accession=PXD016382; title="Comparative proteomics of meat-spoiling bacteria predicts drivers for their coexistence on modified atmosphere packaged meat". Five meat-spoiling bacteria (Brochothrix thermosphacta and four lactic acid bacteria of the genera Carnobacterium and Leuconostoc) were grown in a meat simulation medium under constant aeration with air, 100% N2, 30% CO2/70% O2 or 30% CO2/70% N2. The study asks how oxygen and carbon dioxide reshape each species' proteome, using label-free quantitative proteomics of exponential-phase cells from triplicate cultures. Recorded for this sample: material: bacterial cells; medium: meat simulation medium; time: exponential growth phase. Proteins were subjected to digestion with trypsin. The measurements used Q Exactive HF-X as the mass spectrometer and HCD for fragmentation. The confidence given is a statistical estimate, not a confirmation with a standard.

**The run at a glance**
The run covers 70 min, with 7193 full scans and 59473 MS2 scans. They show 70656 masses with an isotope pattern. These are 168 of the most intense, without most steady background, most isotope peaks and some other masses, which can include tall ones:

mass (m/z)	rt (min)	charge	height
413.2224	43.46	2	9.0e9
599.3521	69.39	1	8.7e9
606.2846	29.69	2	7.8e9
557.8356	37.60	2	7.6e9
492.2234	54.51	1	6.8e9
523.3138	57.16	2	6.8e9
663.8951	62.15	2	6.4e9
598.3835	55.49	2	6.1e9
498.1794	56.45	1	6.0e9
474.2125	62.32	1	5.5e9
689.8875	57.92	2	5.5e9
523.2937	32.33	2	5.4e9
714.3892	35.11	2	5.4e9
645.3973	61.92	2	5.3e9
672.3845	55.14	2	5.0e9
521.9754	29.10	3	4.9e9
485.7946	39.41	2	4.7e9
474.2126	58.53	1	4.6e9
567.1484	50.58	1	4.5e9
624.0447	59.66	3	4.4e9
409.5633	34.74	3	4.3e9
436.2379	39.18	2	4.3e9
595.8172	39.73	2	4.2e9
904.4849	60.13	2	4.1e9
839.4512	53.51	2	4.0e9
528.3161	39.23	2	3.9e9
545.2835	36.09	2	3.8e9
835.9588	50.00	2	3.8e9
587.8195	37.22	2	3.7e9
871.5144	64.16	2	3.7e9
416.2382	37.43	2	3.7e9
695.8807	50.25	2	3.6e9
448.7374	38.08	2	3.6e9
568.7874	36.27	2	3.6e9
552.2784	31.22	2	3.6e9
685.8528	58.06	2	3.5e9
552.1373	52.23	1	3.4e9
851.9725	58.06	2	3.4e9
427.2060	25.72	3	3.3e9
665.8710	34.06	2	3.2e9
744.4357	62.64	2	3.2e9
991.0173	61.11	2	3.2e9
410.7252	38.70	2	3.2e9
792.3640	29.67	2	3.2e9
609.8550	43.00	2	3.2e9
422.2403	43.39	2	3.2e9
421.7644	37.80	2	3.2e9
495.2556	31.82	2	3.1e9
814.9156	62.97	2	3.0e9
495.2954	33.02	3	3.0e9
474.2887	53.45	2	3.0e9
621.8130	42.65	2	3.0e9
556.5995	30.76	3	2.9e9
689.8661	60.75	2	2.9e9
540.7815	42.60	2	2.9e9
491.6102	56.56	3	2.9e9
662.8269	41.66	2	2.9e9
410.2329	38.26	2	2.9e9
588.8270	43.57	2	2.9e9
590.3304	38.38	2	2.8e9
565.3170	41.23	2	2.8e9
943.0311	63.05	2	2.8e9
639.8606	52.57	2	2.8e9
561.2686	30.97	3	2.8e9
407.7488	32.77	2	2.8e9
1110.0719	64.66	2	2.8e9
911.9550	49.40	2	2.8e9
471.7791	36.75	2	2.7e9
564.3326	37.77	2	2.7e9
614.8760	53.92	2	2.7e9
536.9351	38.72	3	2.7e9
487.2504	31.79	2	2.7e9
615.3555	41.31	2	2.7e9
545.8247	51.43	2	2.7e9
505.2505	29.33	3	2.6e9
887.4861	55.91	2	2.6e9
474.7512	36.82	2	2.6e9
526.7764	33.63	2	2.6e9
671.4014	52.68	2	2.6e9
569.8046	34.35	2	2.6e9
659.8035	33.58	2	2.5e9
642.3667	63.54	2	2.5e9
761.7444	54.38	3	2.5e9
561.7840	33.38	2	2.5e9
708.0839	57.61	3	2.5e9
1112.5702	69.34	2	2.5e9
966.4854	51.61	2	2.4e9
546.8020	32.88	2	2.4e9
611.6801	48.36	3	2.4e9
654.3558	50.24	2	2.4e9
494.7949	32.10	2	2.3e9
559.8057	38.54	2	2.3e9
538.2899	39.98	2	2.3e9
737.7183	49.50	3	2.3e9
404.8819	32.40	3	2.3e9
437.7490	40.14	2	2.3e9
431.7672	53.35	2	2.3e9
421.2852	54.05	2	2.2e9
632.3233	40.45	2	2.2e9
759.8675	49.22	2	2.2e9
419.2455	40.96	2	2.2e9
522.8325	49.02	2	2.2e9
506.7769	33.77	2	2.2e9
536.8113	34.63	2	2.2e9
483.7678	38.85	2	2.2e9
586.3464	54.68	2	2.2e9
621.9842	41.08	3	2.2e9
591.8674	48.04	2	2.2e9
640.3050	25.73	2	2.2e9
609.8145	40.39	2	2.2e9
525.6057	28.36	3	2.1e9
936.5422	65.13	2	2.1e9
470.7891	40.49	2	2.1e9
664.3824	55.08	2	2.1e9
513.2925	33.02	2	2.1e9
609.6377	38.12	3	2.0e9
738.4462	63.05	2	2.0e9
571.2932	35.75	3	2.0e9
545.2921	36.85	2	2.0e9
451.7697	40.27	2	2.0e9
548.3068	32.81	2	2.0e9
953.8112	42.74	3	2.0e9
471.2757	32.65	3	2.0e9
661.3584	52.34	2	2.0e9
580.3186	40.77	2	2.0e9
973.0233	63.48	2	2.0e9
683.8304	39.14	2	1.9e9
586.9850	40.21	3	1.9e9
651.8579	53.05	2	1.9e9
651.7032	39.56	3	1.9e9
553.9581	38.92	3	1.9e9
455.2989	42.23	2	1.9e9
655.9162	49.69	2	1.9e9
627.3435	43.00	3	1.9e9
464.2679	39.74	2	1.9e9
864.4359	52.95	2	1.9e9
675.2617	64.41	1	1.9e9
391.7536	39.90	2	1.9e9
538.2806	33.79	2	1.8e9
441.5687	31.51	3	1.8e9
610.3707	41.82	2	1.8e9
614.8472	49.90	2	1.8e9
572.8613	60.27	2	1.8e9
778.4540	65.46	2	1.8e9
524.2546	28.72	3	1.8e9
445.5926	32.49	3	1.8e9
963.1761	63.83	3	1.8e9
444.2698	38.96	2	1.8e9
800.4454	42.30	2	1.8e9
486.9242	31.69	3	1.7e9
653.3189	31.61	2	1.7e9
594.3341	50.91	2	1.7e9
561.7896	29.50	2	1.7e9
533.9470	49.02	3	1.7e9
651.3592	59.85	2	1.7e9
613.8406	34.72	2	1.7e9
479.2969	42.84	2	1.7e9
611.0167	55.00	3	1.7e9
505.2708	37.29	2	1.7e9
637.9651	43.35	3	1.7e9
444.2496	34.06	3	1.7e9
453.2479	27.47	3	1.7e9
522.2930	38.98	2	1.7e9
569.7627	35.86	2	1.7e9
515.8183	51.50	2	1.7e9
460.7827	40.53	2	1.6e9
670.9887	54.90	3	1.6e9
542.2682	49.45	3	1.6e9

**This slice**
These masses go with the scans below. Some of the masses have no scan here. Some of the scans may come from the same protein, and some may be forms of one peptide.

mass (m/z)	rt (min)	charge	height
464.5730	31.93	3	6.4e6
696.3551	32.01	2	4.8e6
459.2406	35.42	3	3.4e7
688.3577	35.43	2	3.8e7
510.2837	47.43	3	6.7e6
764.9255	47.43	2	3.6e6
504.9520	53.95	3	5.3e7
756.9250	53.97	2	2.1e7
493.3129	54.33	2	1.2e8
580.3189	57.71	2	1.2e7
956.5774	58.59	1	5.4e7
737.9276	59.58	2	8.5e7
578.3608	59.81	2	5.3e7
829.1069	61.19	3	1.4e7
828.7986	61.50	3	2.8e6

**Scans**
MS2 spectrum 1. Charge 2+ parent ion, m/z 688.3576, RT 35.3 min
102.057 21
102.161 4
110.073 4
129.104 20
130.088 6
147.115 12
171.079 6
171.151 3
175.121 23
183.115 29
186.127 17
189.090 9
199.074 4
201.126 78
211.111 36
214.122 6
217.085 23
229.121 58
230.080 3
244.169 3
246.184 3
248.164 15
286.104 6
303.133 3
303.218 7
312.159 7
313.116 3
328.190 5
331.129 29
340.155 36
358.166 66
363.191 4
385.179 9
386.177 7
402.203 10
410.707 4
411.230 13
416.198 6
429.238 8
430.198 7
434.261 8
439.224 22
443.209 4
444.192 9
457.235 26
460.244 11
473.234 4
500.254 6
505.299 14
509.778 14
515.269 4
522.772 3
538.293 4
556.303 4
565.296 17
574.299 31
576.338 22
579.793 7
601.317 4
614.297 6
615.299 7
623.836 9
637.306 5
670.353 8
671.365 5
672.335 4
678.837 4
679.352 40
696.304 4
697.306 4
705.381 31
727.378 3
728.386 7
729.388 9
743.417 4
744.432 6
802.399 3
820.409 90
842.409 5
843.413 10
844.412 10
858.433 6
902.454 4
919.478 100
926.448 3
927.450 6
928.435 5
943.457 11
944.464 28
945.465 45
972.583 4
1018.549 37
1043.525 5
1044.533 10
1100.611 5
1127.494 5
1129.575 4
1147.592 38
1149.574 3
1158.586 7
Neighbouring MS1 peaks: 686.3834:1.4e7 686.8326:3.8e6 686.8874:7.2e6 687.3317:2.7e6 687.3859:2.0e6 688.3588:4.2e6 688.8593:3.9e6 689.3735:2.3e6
Peptide: EVEVVDEAAMKR
Confidence: 99%
Source protein: Bifunctional protein PyrR (pyrR, A0A4R9CFH5)
Fragment ions: y8 919.478 | y7 820.409 | a2 201.126 | b3 358.166 | b2 229.121 | precursor-H2O 2+ 679.352 | y10 1147.592 | y9 1018.549 | b2-H2O 211.111 | b3-H2O 340.155 | y6 705.381 | y10 2+ 574.299 | b4 457.235 | y1 175.121 | y5 576.338 | b4-H2O 439.224 | a1 102.057 | y10-H2O 2+ 565.296 | y9 2+ 509.778 | y4 505.299 | y8 2+ 460.244 | y11 2+ 623.836 | a4 429.238 | y3 434.261 | y2 303.218 | internal-VEV 328.190 | b5 556.303 | b5-H2O 538.293 | y10-H2O 1129.575 | y8-NH3 902.454 | y7 2+ 410.707 | y7-H2O 802.399

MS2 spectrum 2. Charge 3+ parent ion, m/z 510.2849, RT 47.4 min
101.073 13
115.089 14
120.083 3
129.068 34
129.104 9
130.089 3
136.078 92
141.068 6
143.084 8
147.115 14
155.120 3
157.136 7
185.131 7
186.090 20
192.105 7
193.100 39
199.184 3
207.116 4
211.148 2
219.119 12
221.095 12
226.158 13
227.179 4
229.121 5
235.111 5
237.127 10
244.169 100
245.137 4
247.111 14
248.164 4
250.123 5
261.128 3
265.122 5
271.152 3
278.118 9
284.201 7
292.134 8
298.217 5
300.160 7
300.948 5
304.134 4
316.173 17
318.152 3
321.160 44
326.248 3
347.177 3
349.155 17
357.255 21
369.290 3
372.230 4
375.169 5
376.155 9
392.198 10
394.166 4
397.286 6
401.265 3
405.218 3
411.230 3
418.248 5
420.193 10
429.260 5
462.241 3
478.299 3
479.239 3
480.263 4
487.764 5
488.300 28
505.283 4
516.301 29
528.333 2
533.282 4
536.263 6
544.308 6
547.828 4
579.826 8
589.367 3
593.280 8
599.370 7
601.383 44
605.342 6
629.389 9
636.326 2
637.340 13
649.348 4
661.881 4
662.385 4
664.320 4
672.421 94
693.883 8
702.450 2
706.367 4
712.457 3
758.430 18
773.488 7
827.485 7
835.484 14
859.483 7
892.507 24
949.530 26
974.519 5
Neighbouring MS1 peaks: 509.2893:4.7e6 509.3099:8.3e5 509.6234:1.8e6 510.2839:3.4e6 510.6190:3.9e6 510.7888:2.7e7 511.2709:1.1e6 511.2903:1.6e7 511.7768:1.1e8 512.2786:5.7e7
Peptide: AALDALM[Oxidation]DIARPQK
Confidence: 90%
Source protein: Bifunctional protein PyrR (pyrR, A0A4R9CFH5)
Fragment ions: a2 115.089 | y1 147.115 | y11 2+ 637.340 | immonium Q 101.073 | y1-H2O 129.104 | b2 143.084 | y10 2+ 579.826 | y12 2+ 693.883 | y7 827.485 | y5 599.370 | y9 2+ 544.308 | y11-CH4SO 2+ 605.342 | y8 974.519 | y8 2+ 487.764 | y10-CH4SO 2+ 547.828 | y3 372.230 | y12-CH4SO 2+ 13C 662.385 | y12-CH4SO 2+ 661.881 | y1-NH3 130.089 | y6 712.457 | y4 528.333
Probably co-isolated: AGGYAIMLPK, charge 2, m/z 510.79; its peaks: b2 129.068 | b3 186.090 | y2 244.169 | b4 349.155 | y3 357.255 | b5 420.193 | y4 488.300 | b6 533.282 | y5 601.383 | b7 664.320 | y6 672.421 | y7 835.484 | y8 892.507 | y9 949.530

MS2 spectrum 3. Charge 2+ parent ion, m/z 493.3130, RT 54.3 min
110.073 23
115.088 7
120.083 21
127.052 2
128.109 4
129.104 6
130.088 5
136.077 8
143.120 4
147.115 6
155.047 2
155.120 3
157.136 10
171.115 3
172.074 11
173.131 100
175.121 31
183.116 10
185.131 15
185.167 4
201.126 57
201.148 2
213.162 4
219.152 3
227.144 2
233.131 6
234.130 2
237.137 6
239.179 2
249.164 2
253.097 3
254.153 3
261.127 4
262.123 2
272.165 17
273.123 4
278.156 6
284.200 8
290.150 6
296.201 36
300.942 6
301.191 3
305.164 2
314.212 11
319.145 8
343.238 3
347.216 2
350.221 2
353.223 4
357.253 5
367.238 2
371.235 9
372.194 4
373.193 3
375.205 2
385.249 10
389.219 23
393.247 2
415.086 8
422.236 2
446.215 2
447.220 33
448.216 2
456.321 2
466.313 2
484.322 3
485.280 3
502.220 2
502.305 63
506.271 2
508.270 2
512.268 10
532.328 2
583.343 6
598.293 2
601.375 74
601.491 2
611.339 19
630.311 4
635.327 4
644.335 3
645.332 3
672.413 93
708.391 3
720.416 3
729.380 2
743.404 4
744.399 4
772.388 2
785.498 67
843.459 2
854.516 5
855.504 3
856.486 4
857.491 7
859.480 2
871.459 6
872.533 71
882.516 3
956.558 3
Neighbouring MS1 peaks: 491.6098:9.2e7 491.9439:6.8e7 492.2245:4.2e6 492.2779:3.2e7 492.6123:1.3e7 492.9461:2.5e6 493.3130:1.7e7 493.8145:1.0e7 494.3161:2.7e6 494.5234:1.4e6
Peptide: ISLAVLVDR
Confidence: 99%
Source protein: Bifunctional protein PyrR (pyrR, A0A4R9CFH5)
Fragment ions: a2 173.131 | y6 672.413 | y5 601.375 | y8 872.533 | y7 785.498 | y4 502.305 | b2 201.126 | b3-H2O 296.201 | y1 175.121 | y3 389.219 | internal-SLA 272.165 | internal-LA 185.131 | b3 314.212 | internal-LA-CO 157.136 | b4 385.249 | b2-H2O 183.116 | internal-SLAV 371.235 | internal-LAV 284.200 | y2 290.150 | y8-H2O 854.516 | a4 357.253 | internal-VL-CO 185.167 | internal-VL 213.162 | internal-AV-CO 143.120 | y3-NH3 372.194 | y2-NH3 273.123 | y4-NH3 485.280 | y5 2+ 301.191 | internal-SLA-H2O 254.153 | internal-AV 171.115 | b5 484.322 | y8-NH3 855.504 | b4-H2O 367.238 | b5-H2O 466.313 | a5 456.321

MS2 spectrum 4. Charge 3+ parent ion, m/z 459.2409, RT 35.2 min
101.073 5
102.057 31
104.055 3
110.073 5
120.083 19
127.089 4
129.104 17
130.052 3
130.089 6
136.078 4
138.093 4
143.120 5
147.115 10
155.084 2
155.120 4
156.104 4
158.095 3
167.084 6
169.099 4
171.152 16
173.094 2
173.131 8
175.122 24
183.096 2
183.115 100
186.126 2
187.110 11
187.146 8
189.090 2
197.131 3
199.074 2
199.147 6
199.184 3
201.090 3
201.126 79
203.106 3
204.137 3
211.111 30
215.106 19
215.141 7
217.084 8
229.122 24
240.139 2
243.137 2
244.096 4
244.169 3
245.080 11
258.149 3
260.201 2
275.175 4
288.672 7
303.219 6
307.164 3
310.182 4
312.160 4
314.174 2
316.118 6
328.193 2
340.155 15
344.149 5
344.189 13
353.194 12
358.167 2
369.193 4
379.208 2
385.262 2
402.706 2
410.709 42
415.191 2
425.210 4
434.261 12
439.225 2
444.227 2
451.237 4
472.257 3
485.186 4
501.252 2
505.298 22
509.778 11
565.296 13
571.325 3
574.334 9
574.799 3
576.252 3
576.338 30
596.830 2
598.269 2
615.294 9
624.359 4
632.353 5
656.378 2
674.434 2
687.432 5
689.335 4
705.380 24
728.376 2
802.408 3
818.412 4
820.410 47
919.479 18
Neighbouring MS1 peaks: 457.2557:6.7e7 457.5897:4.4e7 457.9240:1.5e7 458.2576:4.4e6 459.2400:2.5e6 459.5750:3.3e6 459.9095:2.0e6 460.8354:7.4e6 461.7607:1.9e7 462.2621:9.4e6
The same neutral mass as scan 1, in a different charge state and at about the same time. The peaks in common include scan 1's y3, y4, y5, y6, y7, y7 2+, y8 and y9 2+.
Peptide: EVEVVDEAAMKR
Confidence: 99%
Source protein: Bifunctional protein PyrR (pyrR, A0A4R9CFH5)
Fragment ions: a2 201.126 | y7 820.410 | y7 2+ 410.709 | a1 102.057 | y5 576.338 | b2-H2O 211.111 | b2 229.122 | y1 175.122 | y6 705.380 | y4 505.298 | internal-VD 215.106 | y8 919.479 | internal-VV-CO 171.152 | b3-H2O 340.155 | y6-H2O 2+ 344.189 | y10-H2O 2+ 565.296 | y3 434.261 | y6 2+ 353.194 | internal-DE 245.080 | y9 2+ 509.778 | internal-VD-CO 187.110 | internal-DE-CO 217.084 | y5 2+ 288.672 | internal-VV 199.147 | internal-DEA 316.118 | y2 303.219 | internal-VDE 344.149 | y8-H2O 2+ 451.237 | internal-VEV-H2O 310.182 | y1-NH3 158.095 | immonium M 104.055 | internal-EA 201.090 | b3 358.167 | internal-VVD 314.174 | internal-VDEA 415.191 | b4-H2O 439.225 | internal-EA-CO 173.094 | internal-VEV 328.193

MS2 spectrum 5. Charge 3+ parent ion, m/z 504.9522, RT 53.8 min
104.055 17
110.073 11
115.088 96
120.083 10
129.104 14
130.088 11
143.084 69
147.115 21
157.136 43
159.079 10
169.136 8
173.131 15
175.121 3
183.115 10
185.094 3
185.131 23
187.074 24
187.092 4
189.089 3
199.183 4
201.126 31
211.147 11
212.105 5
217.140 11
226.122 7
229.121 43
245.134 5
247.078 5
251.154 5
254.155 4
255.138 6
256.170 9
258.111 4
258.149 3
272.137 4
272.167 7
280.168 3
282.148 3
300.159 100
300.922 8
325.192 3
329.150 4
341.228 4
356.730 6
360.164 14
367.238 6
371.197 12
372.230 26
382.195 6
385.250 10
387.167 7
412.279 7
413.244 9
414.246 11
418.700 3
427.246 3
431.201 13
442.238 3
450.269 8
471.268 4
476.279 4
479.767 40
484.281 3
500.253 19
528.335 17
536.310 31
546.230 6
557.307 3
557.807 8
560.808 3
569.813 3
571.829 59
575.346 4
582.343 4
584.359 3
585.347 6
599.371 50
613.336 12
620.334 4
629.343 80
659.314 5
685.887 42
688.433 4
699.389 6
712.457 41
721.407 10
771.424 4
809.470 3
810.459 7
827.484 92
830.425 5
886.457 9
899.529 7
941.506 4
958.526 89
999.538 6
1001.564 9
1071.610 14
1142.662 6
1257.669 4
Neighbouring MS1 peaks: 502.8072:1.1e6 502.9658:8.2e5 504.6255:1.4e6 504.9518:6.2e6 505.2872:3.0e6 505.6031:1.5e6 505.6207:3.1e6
Compared with scan 2, this peptide measures about 16.00 Da lighter. Shared peaks include scan 2's b2, y1, y3, y4, y5, y6 and y7. Moved by the same mass, divided by the ion's charge: that scan's y8 to 958.526, y8 2+ to 479.767, y9 2+ to 536.310, y10 2+ to 571.829, y11 2+ to 629.343.
Peptide: AALDALMDIARPQK
Confidence: 99%
Source protein: Bifunctional protein PyrR (pyrR, A0A4R9CFH5)
Fragment ions: internal-ALD 300.159 | a2 115.088 | y7 827.484 | y8 958.526 | y11 2+ 629.343 | b2 143.084 | y10 2+ 571.829 | y5 599.371 | internal-AL-CO 157.136 | internal-LD 229.121 | y12 2+ 685.887 | y6 712.457 | y8 2+ 479.767 | y9 2+ 536.310 | internal-LD-CO 201.126 | y3 372.230 | internal-DA 187.074 | internal-AL 185.131 | y1 147.115 | y4 528.335 | immonium M 104.055 | y1-H2O 129.104 | internal-LMD 360.164 | y9 1071.610 | internal-DALM 431.201 | b4 371.197 | y1-NH3 130.088 | y7 2+ 414.246 | internal-LM-CO 217.140 | y13 2+ 721.407 | internal-DA-CO 159.079 | internal-LDAL 413.244 | b3 256.170 | internal-PQ 226.122 | y7-NH3 810.459 | y6 2+ 356.730 | internal-MD 247.078 | internal-LM 245.134 | y11 1257.669 | y8-NH3 941.506 | y11-H2O 2+ 620.334 | y5-NH3 582.343 | b5 442.238 | y7-H2O 809.470 | y2-NH3 258.149

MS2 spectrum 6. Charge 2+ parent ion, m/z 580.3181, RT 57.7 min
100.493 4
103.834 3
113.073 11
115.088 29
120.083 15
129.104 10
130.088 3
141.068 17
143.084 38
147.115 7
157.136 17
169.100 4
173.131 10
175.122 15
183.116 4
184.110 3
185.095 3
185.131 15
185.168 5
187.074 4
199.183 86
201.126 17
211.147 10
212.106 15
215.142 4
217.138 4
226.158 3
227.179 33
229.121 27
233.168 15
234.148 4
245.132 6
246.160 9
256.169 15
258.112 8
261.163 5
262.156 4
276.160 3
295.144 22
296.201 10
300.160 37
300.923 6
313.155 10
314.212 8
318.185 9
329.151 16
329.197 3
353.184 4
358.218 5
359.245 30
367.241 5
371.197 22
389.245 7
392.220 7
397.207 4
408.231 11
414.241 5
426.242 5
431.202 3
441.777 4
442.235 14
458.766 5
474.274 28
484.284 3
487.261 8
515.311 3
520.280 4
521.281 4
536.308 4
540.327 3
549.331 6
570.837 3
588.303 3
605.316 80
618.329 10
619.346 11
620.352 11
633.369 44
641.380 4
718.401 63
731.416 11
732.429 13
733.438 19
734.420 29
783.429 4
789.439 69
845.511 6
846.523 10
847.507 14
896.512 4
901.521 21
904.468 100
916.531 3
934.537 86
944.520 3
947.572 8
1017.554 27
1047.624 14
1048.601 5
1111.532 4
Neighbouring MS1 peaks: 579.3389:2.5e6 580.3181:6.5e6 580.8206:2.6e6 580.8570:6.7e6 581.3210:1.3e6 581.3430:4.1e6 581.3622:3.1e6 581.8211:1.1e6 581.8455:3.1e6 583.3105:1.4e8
Compared with scan 5, this peptide measures about 353.21 Da lighter. Recurring here: that scan's b2, b3, b4 and b5. Shifted by that mass: that scan's y4 to 175.122 (y1 here), y5 to 246.160 (y2 here), y6 to 359.245 (y3 here), y7 to 474.274 (y4 here), y8 to 605.316 (y5 here).
Peptide: AALDALMDIAR
Confidence: 99%
Source protein: Bifunctional protein PyrR (pyrR, A0A4R9CFH5)
Fragment ions: y8 904.468 | y5 605.316 | y7 789.439 | y6 718.401 | b2 143.084 | internal-ALD 300.160 | y3 359.245 | a2 115.088 | y4 474.274 | y9 1017.554 | b4 371.197 | y1 175.122 | b3 256.169 | b5 442.235 | y2 246.160 | a5 414.241 | b4-H2O 353.184 | internal-DALM 431.202

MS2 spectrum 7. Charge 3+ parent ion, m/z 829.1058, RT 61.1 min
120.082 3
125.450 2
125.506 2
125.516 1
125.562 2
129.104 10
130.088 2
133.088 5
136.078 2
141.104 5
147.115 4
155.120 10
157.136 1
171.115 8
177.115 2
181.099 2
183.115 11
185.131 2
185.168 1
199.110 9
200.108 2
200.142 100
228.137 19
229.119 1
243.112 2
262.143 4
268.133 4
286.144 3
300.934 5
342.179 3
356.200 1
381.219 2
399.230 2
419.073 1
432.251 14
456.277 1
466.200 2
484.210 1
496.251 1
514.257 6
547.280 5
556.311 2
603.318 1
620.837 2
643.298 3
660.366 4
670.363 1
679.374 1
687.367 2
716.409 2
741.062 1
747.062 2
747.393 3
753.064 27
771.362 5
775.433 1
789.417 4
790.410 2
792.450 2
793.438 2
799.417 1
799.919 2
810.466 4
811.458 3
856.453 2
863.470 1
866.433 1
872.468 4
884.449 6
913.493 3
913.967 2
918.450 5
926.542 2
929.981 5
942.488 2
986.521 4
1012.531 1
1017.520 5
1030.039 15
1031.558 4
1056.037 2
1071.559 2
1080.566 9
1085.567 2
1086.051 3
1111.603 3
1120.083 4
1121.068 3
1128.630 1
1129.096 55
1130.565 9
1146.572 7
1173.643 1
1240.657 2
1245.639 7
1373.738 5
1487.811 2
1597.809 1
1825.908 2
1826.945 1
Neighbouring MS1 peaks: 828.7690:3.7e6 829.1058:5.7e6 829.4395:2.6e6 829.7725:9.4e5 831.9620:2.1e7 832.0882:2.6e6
Peptide: N[Deamidated]IPTSLDEQIKVEVEEIDGLDK
Confidence: 75%
Other possibilities: N[Deamidated]IPTSLDEQIKVEVEELDGLDK (15%)
I/L variants: identical fragment masses.
Source protein: Bifunctional protein PyrR (pyrR, A0A4R9CFH5)
Fragment ions (top candidate): y20 2+ 1129.096 | y20 3+ 753.064 | y18 2+ 1030.039 | y4 432.251 | y1-H2O 129.104 | y19 2+ 1080.566 | y10 1146.572 | y11 1245.639 | b5 514.257 | y9 1017.520 | y8 918.450 | y16 2+ 929.981 | y12 1373.738 | y5 547.280 | y2 262.143 | y20-H2O 2+ 1120.083 | y7 789.417 | y1 147.115 | y15 2+ 872.468 | y6 660.366 | y17 2+ 986.521 | internal-PTS-H2O 268.133 | internal-PTS 286.144 | internal-PTSLDE 643.298 | y12 2+ 687.367 | y1-NH3 130.088 | b19 2+ 1056.037 | internal-IPTS 399.230 | b16 1825.908 | y19-H2O 2+ 1071.559 | b11 1240.657 | b11 2+ 620.837 | b2 229.119 | b12 2+ 670.363 | y15-H2O 2+ 863.470 | b5-H2O 496.251

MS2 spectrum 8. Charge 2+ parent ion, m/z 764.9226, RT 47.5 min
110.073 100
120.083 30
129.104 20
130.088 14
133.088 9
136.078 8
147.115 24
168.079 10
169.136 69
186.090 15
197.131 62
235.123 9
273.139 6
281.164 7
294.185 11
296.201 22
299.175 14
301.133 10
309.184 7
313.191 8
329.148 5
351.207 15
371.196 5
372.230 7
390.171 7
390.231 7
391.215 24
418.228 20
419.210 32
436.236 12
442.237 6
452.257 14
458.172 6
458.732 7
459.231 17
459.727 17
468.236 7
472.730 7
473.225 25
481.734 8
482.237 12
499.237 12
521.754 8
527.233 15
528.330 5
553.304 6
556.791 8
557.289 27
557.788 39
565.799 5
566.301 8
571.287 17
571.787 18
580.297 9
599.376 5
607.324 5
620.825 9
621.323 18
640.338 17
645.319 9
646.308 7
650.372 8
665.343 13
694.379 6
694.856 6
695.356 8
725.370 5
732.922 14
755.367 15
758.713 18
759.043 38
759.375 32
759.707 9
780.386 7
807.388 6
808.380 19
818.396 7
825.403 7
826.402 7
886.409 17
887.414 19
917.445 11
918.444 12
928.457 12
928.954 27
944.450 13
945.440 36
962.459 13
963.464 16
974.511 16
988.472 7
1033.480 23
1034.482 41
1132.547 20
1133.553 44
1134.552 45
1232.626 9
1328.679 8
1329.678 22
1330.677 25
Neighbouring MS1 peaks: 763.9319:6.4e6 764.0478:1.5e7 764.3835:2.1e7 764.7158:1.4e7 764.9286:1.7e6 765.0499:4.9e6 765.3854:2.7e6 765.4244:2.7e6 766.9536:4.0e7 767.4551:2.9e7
The same neutral mass as scan 2, at another charge and at about the same time. Recurring here: scan 2's y1, y3, y4, y5 and y8.
Peptide: AALDALM[Oxidation]DIARPQK
Confidence: 90%
Source protein: Bifunctional protein PyrR (pyrR, A0A4R9CFH5)
Fragment ions: y1 147.115 | y1-H2O 129.104 | y8 974.511 | precursor-CH4SO 2+ 732.922 | y1-NH3 130.088 | y3 372.230 | b5 442.237 | b4 371.196 | y4 528.330 | y5 599.376
Probably co-isolated: QGIHPEYHPVVFMDSTTGFK, charge 3, m/z 764.05; its peaks: b2 186.090 | y2 294.185 | b3 299.175 | y3 351.207 | b4 436.236 | y4 452.257 | y5 553.304 | y6 640.338 | y7 755.367 | b7 825.403 | y8 886.409 | b8 962.459 | y9 1033.480 | y10 1132.547 | y12 1328.679

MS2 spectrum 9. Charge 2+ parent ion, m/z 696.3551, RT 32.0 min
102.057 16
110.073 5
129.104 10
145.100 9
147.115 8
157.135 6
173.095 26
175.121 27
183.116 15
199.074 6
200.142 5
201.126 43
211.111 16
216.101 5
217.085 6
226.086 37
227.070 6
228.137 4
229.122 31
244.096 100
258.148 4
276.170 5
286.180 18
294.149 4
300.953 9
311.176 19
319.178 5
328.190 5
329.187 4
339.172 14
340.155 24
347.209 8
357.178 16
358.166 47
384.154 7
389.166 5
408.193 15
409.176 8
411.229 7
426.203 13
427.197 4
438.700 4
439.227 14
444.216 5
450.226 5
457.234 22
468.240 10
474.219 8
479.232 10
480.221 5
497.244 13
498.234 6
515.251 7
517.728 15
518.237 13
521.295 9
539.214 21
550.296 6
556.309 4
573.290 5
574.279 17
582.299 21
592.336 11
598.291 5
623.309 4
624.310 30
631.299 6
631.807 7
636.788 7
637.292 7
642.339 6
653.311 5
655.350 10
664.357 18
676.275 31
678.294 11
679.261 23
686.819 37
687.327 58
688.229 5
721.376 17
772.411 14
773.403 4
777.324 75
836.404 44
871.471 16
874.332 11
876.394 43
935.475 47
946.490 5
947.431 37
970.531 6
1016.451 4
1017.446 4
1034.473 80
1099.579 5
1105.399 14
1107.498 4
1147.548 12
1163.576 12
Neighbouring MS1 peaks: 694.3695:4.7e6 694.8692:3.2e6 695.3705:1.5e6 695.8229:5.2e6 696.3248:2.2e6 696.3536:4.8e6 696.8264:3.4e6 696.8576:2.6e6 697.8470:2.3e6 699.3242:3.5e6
Relative to scan 4, the neutral mass is about 15.99 Da heavier. The peaks in common include that scan's b2, b3 and y1. Moved by the same mass: that scan's y4 to 521.295, y5 to 592.336, y6 to 721.376, y7 to 836.404, y8 to 935.475.
Peptide: EVEVVDEAAM[Oxidation]KR
Confidence: 99%
Source protein: Bifunctional protein PyrR (pyrR, A0A4R9CFH5)
Fragment ions: y8 935.475 | b3 358.166 | y7 836.404 | a2 201.126 | b2 229.122 | y1 175.121 | b3-H2O 340.155 | b4 457.234 | y10 2+ 582.299 | precursor-CH4SO 2+ 664.357 | y6 721.376 | b2-H2O 211.111 | y8-CH4SO 871.471 | a1 102.057 | y7-CH4SO 772.411 | b4-H2O 439.227 | y5 592.336 | y8 2+ 468.240 | y4 521.295 | y10-CH4SO 2+ 550.296 | y10-H2O 2+ 573.290 | internal-VEV 328.190 | b5 556.309

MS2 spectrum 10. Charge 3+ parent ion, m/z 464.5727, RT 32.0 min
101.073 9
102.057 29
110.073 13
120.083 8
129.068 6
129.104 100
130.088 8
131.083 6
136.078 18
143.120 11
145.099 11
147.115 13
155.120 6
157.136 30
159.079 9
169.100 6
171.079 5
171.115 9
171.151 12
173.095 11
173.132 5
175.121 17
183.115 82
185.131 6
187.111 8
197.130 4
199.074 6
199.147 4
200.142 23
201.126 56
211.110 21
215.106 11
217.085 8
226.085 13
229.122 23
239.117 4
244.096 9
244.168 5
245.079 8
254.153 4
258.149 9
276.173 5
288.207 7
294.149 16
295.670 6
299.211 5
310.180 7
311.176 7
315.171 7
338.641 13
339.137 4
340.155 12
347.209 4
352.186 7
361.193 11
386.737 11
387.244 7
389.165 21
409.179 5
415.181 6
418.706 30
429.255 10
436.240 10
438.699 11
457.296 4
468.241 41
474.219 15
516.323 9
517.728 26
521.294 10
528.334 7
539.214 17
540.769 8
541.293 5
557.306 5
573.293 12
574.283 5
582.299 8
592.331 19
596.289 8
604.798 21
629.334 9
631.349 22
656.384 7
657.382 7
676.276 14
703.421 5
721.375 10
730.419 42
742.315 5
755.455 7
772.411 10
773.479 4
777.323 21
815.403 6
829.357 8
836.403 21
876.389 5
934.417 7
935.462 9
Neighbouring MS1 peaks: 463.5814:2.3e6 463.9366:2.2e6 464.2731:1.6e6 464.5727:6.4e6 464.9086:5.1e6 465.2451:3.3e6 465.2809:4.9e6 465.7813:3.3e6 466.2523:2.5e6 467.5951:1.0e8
The same neutral mass as scan 9, at another charge and at about the same time. The peaks in common include that scan's b2, y1, y4, y5, y6, y7, y8 2+ and y10 2+.
Peptide: EVEVVDEAAM[Oxidation]KR
Confidence: 99%
Source protein: Bifunctional protein PyrR (pyrR, A0A4R9CFH5)
Fragment ions: a2 201.126 | y8 2+ 468.241 | y7 2+ 418.706 | a1 102.057 | b2 229.122 | y7 836.403 | b2-H2O 211.110 | y5 592.331 | y1 175.121 | b3-H2O 340.155 | y10-H2O 2+ 573.293 | y6 2+ 361.193 | y4 521.294 | y6 721.375 | y8-CH4SO 2+ 436.240 | y10 2+ 582.299 | y6-H2O 2+ 352.186 | y5-CH4SO 528.334 | y4-CH4SO 457.296
Probably co-isolated: AKVDVEIR, charge 2, m/z 465.28; its peaks: b2 200.142 | y2 288.207 | b3 299.211 | y4 516.323 | y5 631.349 | y6 730.419

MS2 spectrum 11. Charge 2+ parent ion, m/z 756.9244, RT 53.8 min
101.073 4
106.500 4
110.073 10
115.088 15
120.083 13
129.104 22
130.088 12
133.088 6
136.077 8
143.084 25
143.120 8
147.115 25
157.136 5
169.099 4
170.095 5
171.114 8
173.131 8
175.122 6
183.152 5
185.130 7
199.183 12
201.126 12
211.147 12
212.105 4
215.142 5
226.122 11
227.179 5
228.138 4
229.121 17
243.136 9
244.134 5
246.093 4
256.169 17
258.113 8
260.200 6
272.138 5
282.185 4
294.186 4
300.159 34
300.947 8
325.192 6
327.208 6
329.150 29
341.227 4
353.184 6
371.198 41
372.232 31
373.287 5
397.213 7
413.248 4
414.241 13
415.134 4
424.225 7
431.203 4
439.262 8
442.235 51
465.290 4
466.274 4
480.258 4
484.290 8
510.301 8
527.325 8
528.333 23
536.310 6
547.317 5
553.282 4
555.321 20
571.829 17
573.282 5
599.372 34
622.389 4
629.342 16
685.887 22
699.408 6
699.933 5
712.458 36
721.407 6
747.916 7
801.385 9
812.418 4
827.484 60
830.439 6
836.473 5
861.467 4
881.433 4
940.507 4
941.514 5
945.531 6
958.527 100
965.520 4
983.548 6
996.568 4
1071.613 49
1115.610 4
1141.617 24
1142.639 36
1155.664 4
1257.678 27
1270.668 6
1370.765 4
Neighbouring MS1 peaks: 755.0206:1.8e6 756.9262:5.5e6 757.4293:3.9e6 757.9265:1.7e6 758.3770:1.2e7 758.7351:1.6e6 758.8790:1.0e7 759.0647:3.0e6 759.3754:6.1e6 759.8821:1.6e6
Same neutral mass as scan 5, at another charge and at about the same time. The peaks in common include scan 5's y8, y9, y9 2+, y10 2+, y11, y11 2+, y12 2+ and y13 2+.
Peptide: AALDALMDIARPQK
Confidence: 99%
Source protein: Bifunctional protein PyrR (pyrR, A0A4R9CFH5)
Fragment ions: y8 958.527 | y7 827.484 | b5 442.235 | y9 1071.613 | b4 371.198 | y6 712.458 | internal-ALD 300.159 | y5 599.372 | y3 372.232 | y11 1257.678 | y1 147.115 | b2 143.084 | b11 1141.617 | y4 528.333 | y1-H2O 129.104 | y12 2+ 685.887 | b6 555.321 | internal-LD 229.121 | b3 256.169 | y10 2+ 571.829 | y11 2+ 629.342 | a2 115.088 | a5 414.241 | internal-LD-CO 201.126 | y1-NH3 130.088 | internal-PQ 226.122 | b8 801.385 | a6 527.325 | internal-AL 185.130 | precursor-H2O 2+ 747.916 | b5-H2O 424.225 | y13 2+ 721.407 | b4-H2O 353.184 | y9 2+ 536.310 | internal-AL-CO 157.136 | internal-DALM 431.203 | internal-LDAL 413.248 | y12 1370.765 | immonium Q 101.073

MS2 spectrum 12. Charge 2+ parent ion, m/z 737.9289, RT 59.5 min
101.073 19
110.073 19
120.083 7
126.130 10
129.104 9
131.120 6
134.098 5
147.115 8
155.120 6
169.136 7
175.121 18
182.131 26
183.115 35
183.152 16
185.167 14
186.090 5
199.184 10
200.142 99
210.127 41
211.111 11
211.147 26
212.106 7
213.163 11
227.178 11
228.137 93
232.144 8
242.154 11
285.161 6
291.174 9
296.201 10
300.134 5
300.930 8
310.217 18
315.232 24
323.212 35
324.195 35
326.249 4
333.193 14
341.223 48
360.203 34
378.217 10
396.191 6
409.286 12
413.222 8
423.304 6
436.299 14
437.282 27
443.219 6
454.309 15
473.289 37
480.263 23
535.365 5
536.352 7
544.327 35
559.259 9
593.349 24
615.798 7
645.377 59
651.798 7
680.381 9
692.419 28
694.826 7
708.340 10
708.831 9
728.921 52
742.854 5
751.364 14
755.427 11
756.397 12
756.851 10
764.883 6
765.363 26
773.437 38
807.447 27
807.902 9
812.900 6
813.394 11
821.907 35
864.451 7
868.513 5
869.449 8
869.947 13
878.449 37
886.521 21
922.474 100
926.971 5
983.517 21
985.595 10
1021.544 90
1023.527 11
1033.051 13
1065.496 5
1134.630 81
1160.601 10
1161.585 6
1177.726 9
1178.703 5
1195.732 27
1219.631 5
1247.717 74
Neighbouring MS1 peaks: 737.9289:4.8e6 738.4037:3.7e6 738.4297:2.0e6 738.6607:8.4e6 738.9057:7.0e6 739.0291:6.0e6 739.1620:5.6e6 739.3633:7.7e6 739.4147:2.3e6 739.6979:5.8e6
Peptide: QVILVDDVLFTGR
Confidence: 99%
Source protein: Bifunctional protein PyrR (pyrR, A0A4R9CFH5)
Fragment ions: y8 922.474 | a2 200.142 | b2 228.137 | y9 1021.544 | y10 1134.630 | y11 1247.717 | precursor-H2O 2+ 728.921 | b3 341.223 | b2-H2O 210.127 | b3-H2O 323.212 | b3-NH3 324.195 | y6 692.419 | b4-NH3 437.282 | y7 807.447 | y5 593.349 | y4 480.263 | a1 101.073 | y1 175.121 | b4 454.309 | y3 333.193 | internal-VI-CO 185.167 | b4-H2O 436.299 | internal-VI 213.163 | b2-NH3 211.111 | internal-IL 227.178 | internal-IL-CO 199.184 | y2 232.144 | immonium F 120.083 | b5-NH3 536.352 | internal-LVDD 443.219 | b5-H2O 535.365 | internal-VIL 326.249

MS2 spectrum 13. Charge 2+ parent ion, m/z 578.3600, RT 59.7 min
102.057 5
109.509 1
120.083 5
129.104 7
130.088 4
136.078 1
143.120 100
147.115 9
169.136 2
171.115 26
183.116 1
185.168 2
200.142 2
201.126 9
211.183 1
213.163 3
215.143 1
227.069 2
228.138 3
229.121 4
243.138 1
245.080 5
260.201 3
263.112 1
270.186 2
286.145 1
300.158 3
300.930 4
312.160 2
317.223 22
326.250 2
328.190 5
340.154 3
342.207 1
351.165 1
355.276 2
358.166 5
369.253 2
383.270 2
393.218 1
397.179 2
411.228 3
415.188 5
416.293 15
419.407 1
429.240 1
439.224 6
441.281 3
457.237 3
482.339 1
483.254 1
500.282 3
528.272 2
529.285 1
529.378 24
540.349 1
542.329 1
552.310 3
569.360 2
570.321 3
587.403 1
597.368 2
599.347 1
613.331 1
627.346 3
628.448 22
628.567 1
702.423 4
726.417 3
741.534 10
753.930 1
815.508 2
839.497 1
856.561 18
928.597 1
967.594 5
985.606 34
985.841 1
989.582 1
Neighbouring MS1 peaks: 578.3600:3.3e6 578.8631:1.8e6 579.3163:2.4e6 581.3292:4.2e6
Peptide: GIEDLVLVGIK
Confidence: 99%
Source protein: Bifunctional protein PyrR (pyrR, A0A4R9CFH5)
Fragment ions: a2 143.120 | y9 985.606 | b2 171.115 | y5 529.378 | y3 317.223 | y6 628.448 | y8 856.561 | y4 416.293 | y7 741.534 | y1 147.115 | internal-DL-CO 201.126 | y1-H2O 129.104 | b4 415.188 | immonium E 102.057 | internal-IED 358.166 | y9-H2O 967.594 | internal-ED 245.080 | internal-DLV 328.190 | y1-NH3 130.088 | internal-DL 229.121 | internal-EDLV 457.237 | internal-IED-H2O 340.154 | b3 300.158 | internal-LV 213.163 | a5 500.282 | y2 260.201 | b6 627.346 | internal-LV-CO 185.168 | internal-ED-H2O 227.069 | internal-VLVG 369.253 | internal-LVG 270.186 | b4-H2O 397.179 | precursor-H2O 2+ 569.360 | b5 528.272 | internal-LVL 326.250 | internal-LVGI 383.270 | b8 839.497 | internal-IE-CO 215.143 | internal-IE 243.138 | a6 599.347

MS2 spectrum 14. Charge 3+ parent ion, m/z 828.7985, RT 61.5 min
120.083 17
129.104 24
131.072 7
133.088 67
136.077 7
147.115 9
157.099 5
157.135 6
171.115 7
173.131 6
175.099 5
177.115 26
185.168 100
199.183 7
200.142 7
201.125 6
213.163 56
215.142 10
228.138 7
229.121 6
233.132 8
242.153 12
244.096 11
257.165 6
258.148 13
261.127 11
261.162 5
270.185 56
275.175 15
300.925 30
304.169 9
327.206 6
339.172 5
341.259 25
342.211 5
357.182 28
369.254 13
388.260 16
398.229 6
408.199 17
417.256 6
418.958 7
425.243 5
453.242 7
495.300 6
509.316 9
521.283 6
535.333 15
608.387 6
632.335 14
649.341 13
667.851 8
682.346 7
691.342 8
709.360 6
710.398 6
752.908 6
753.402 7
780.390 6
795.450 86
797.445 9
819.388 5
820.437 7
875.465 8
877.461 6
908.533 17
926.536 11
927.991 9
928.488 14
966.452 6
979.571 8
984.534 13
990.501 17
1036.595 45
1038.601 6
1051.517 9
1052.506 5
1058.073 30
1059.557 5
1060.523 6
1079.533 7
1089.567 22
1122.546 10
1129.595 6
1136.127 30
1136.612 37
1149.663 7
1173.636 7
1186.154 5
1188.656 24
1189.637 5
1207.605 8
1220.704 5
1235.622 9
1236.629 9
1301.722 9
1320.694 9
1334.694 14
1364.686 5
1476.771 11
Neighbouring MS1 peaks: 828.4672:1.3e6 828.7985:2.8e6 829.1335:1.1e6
Peptide: no reliable match

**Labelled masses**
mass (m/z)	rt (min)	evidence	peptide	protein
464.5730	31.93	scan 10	EVEVVDEAAM[Oxidation]KR	pyrR
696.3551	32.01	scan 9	EVEVVDEAAM[Oxidation]KR	pyrR
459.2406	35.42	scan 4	EVEVVDEAAMKR	pyrR
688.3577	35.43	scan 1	EVEVVDEAAMKR	pyrR
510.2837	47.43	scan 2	AALDALM[Oxidation]DIARPQK	pyrR
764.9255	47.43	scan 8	AALDALM[Oxidation]DIARPQK	pyrR
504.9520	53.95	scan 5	AALDALMDIARPQK	pyrR
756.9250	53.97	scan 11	AALDALMDIARPQK	pyrR
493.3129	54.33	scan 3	ISLAVLVDR	pyrR
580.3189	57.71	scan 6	AALDALMDIAR	pyrR
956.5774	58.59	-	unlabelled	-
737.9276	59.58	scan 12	QVILVDDVLFTGR	pyrR
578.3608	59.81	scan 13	GIEDLVLVGIK	pyrR
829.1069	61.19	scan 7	N[Deamidated]IPTSLDEQIKVEVEEIDGLDK (I or L uncertain)	pyrR
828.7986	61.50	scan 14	unlabelled	-

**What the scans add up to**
- Scans 1, 2, 3, 4, 5, 6, 7, 8, 9, 10, 11, 12 and 13: 7 peptides of Bifunctional protein PyrR (pyrR, A0A4R9CFH5). These scans cover residues 7-18, 33-43, 102-114, 118-140 and 155-176 of its 183 residues.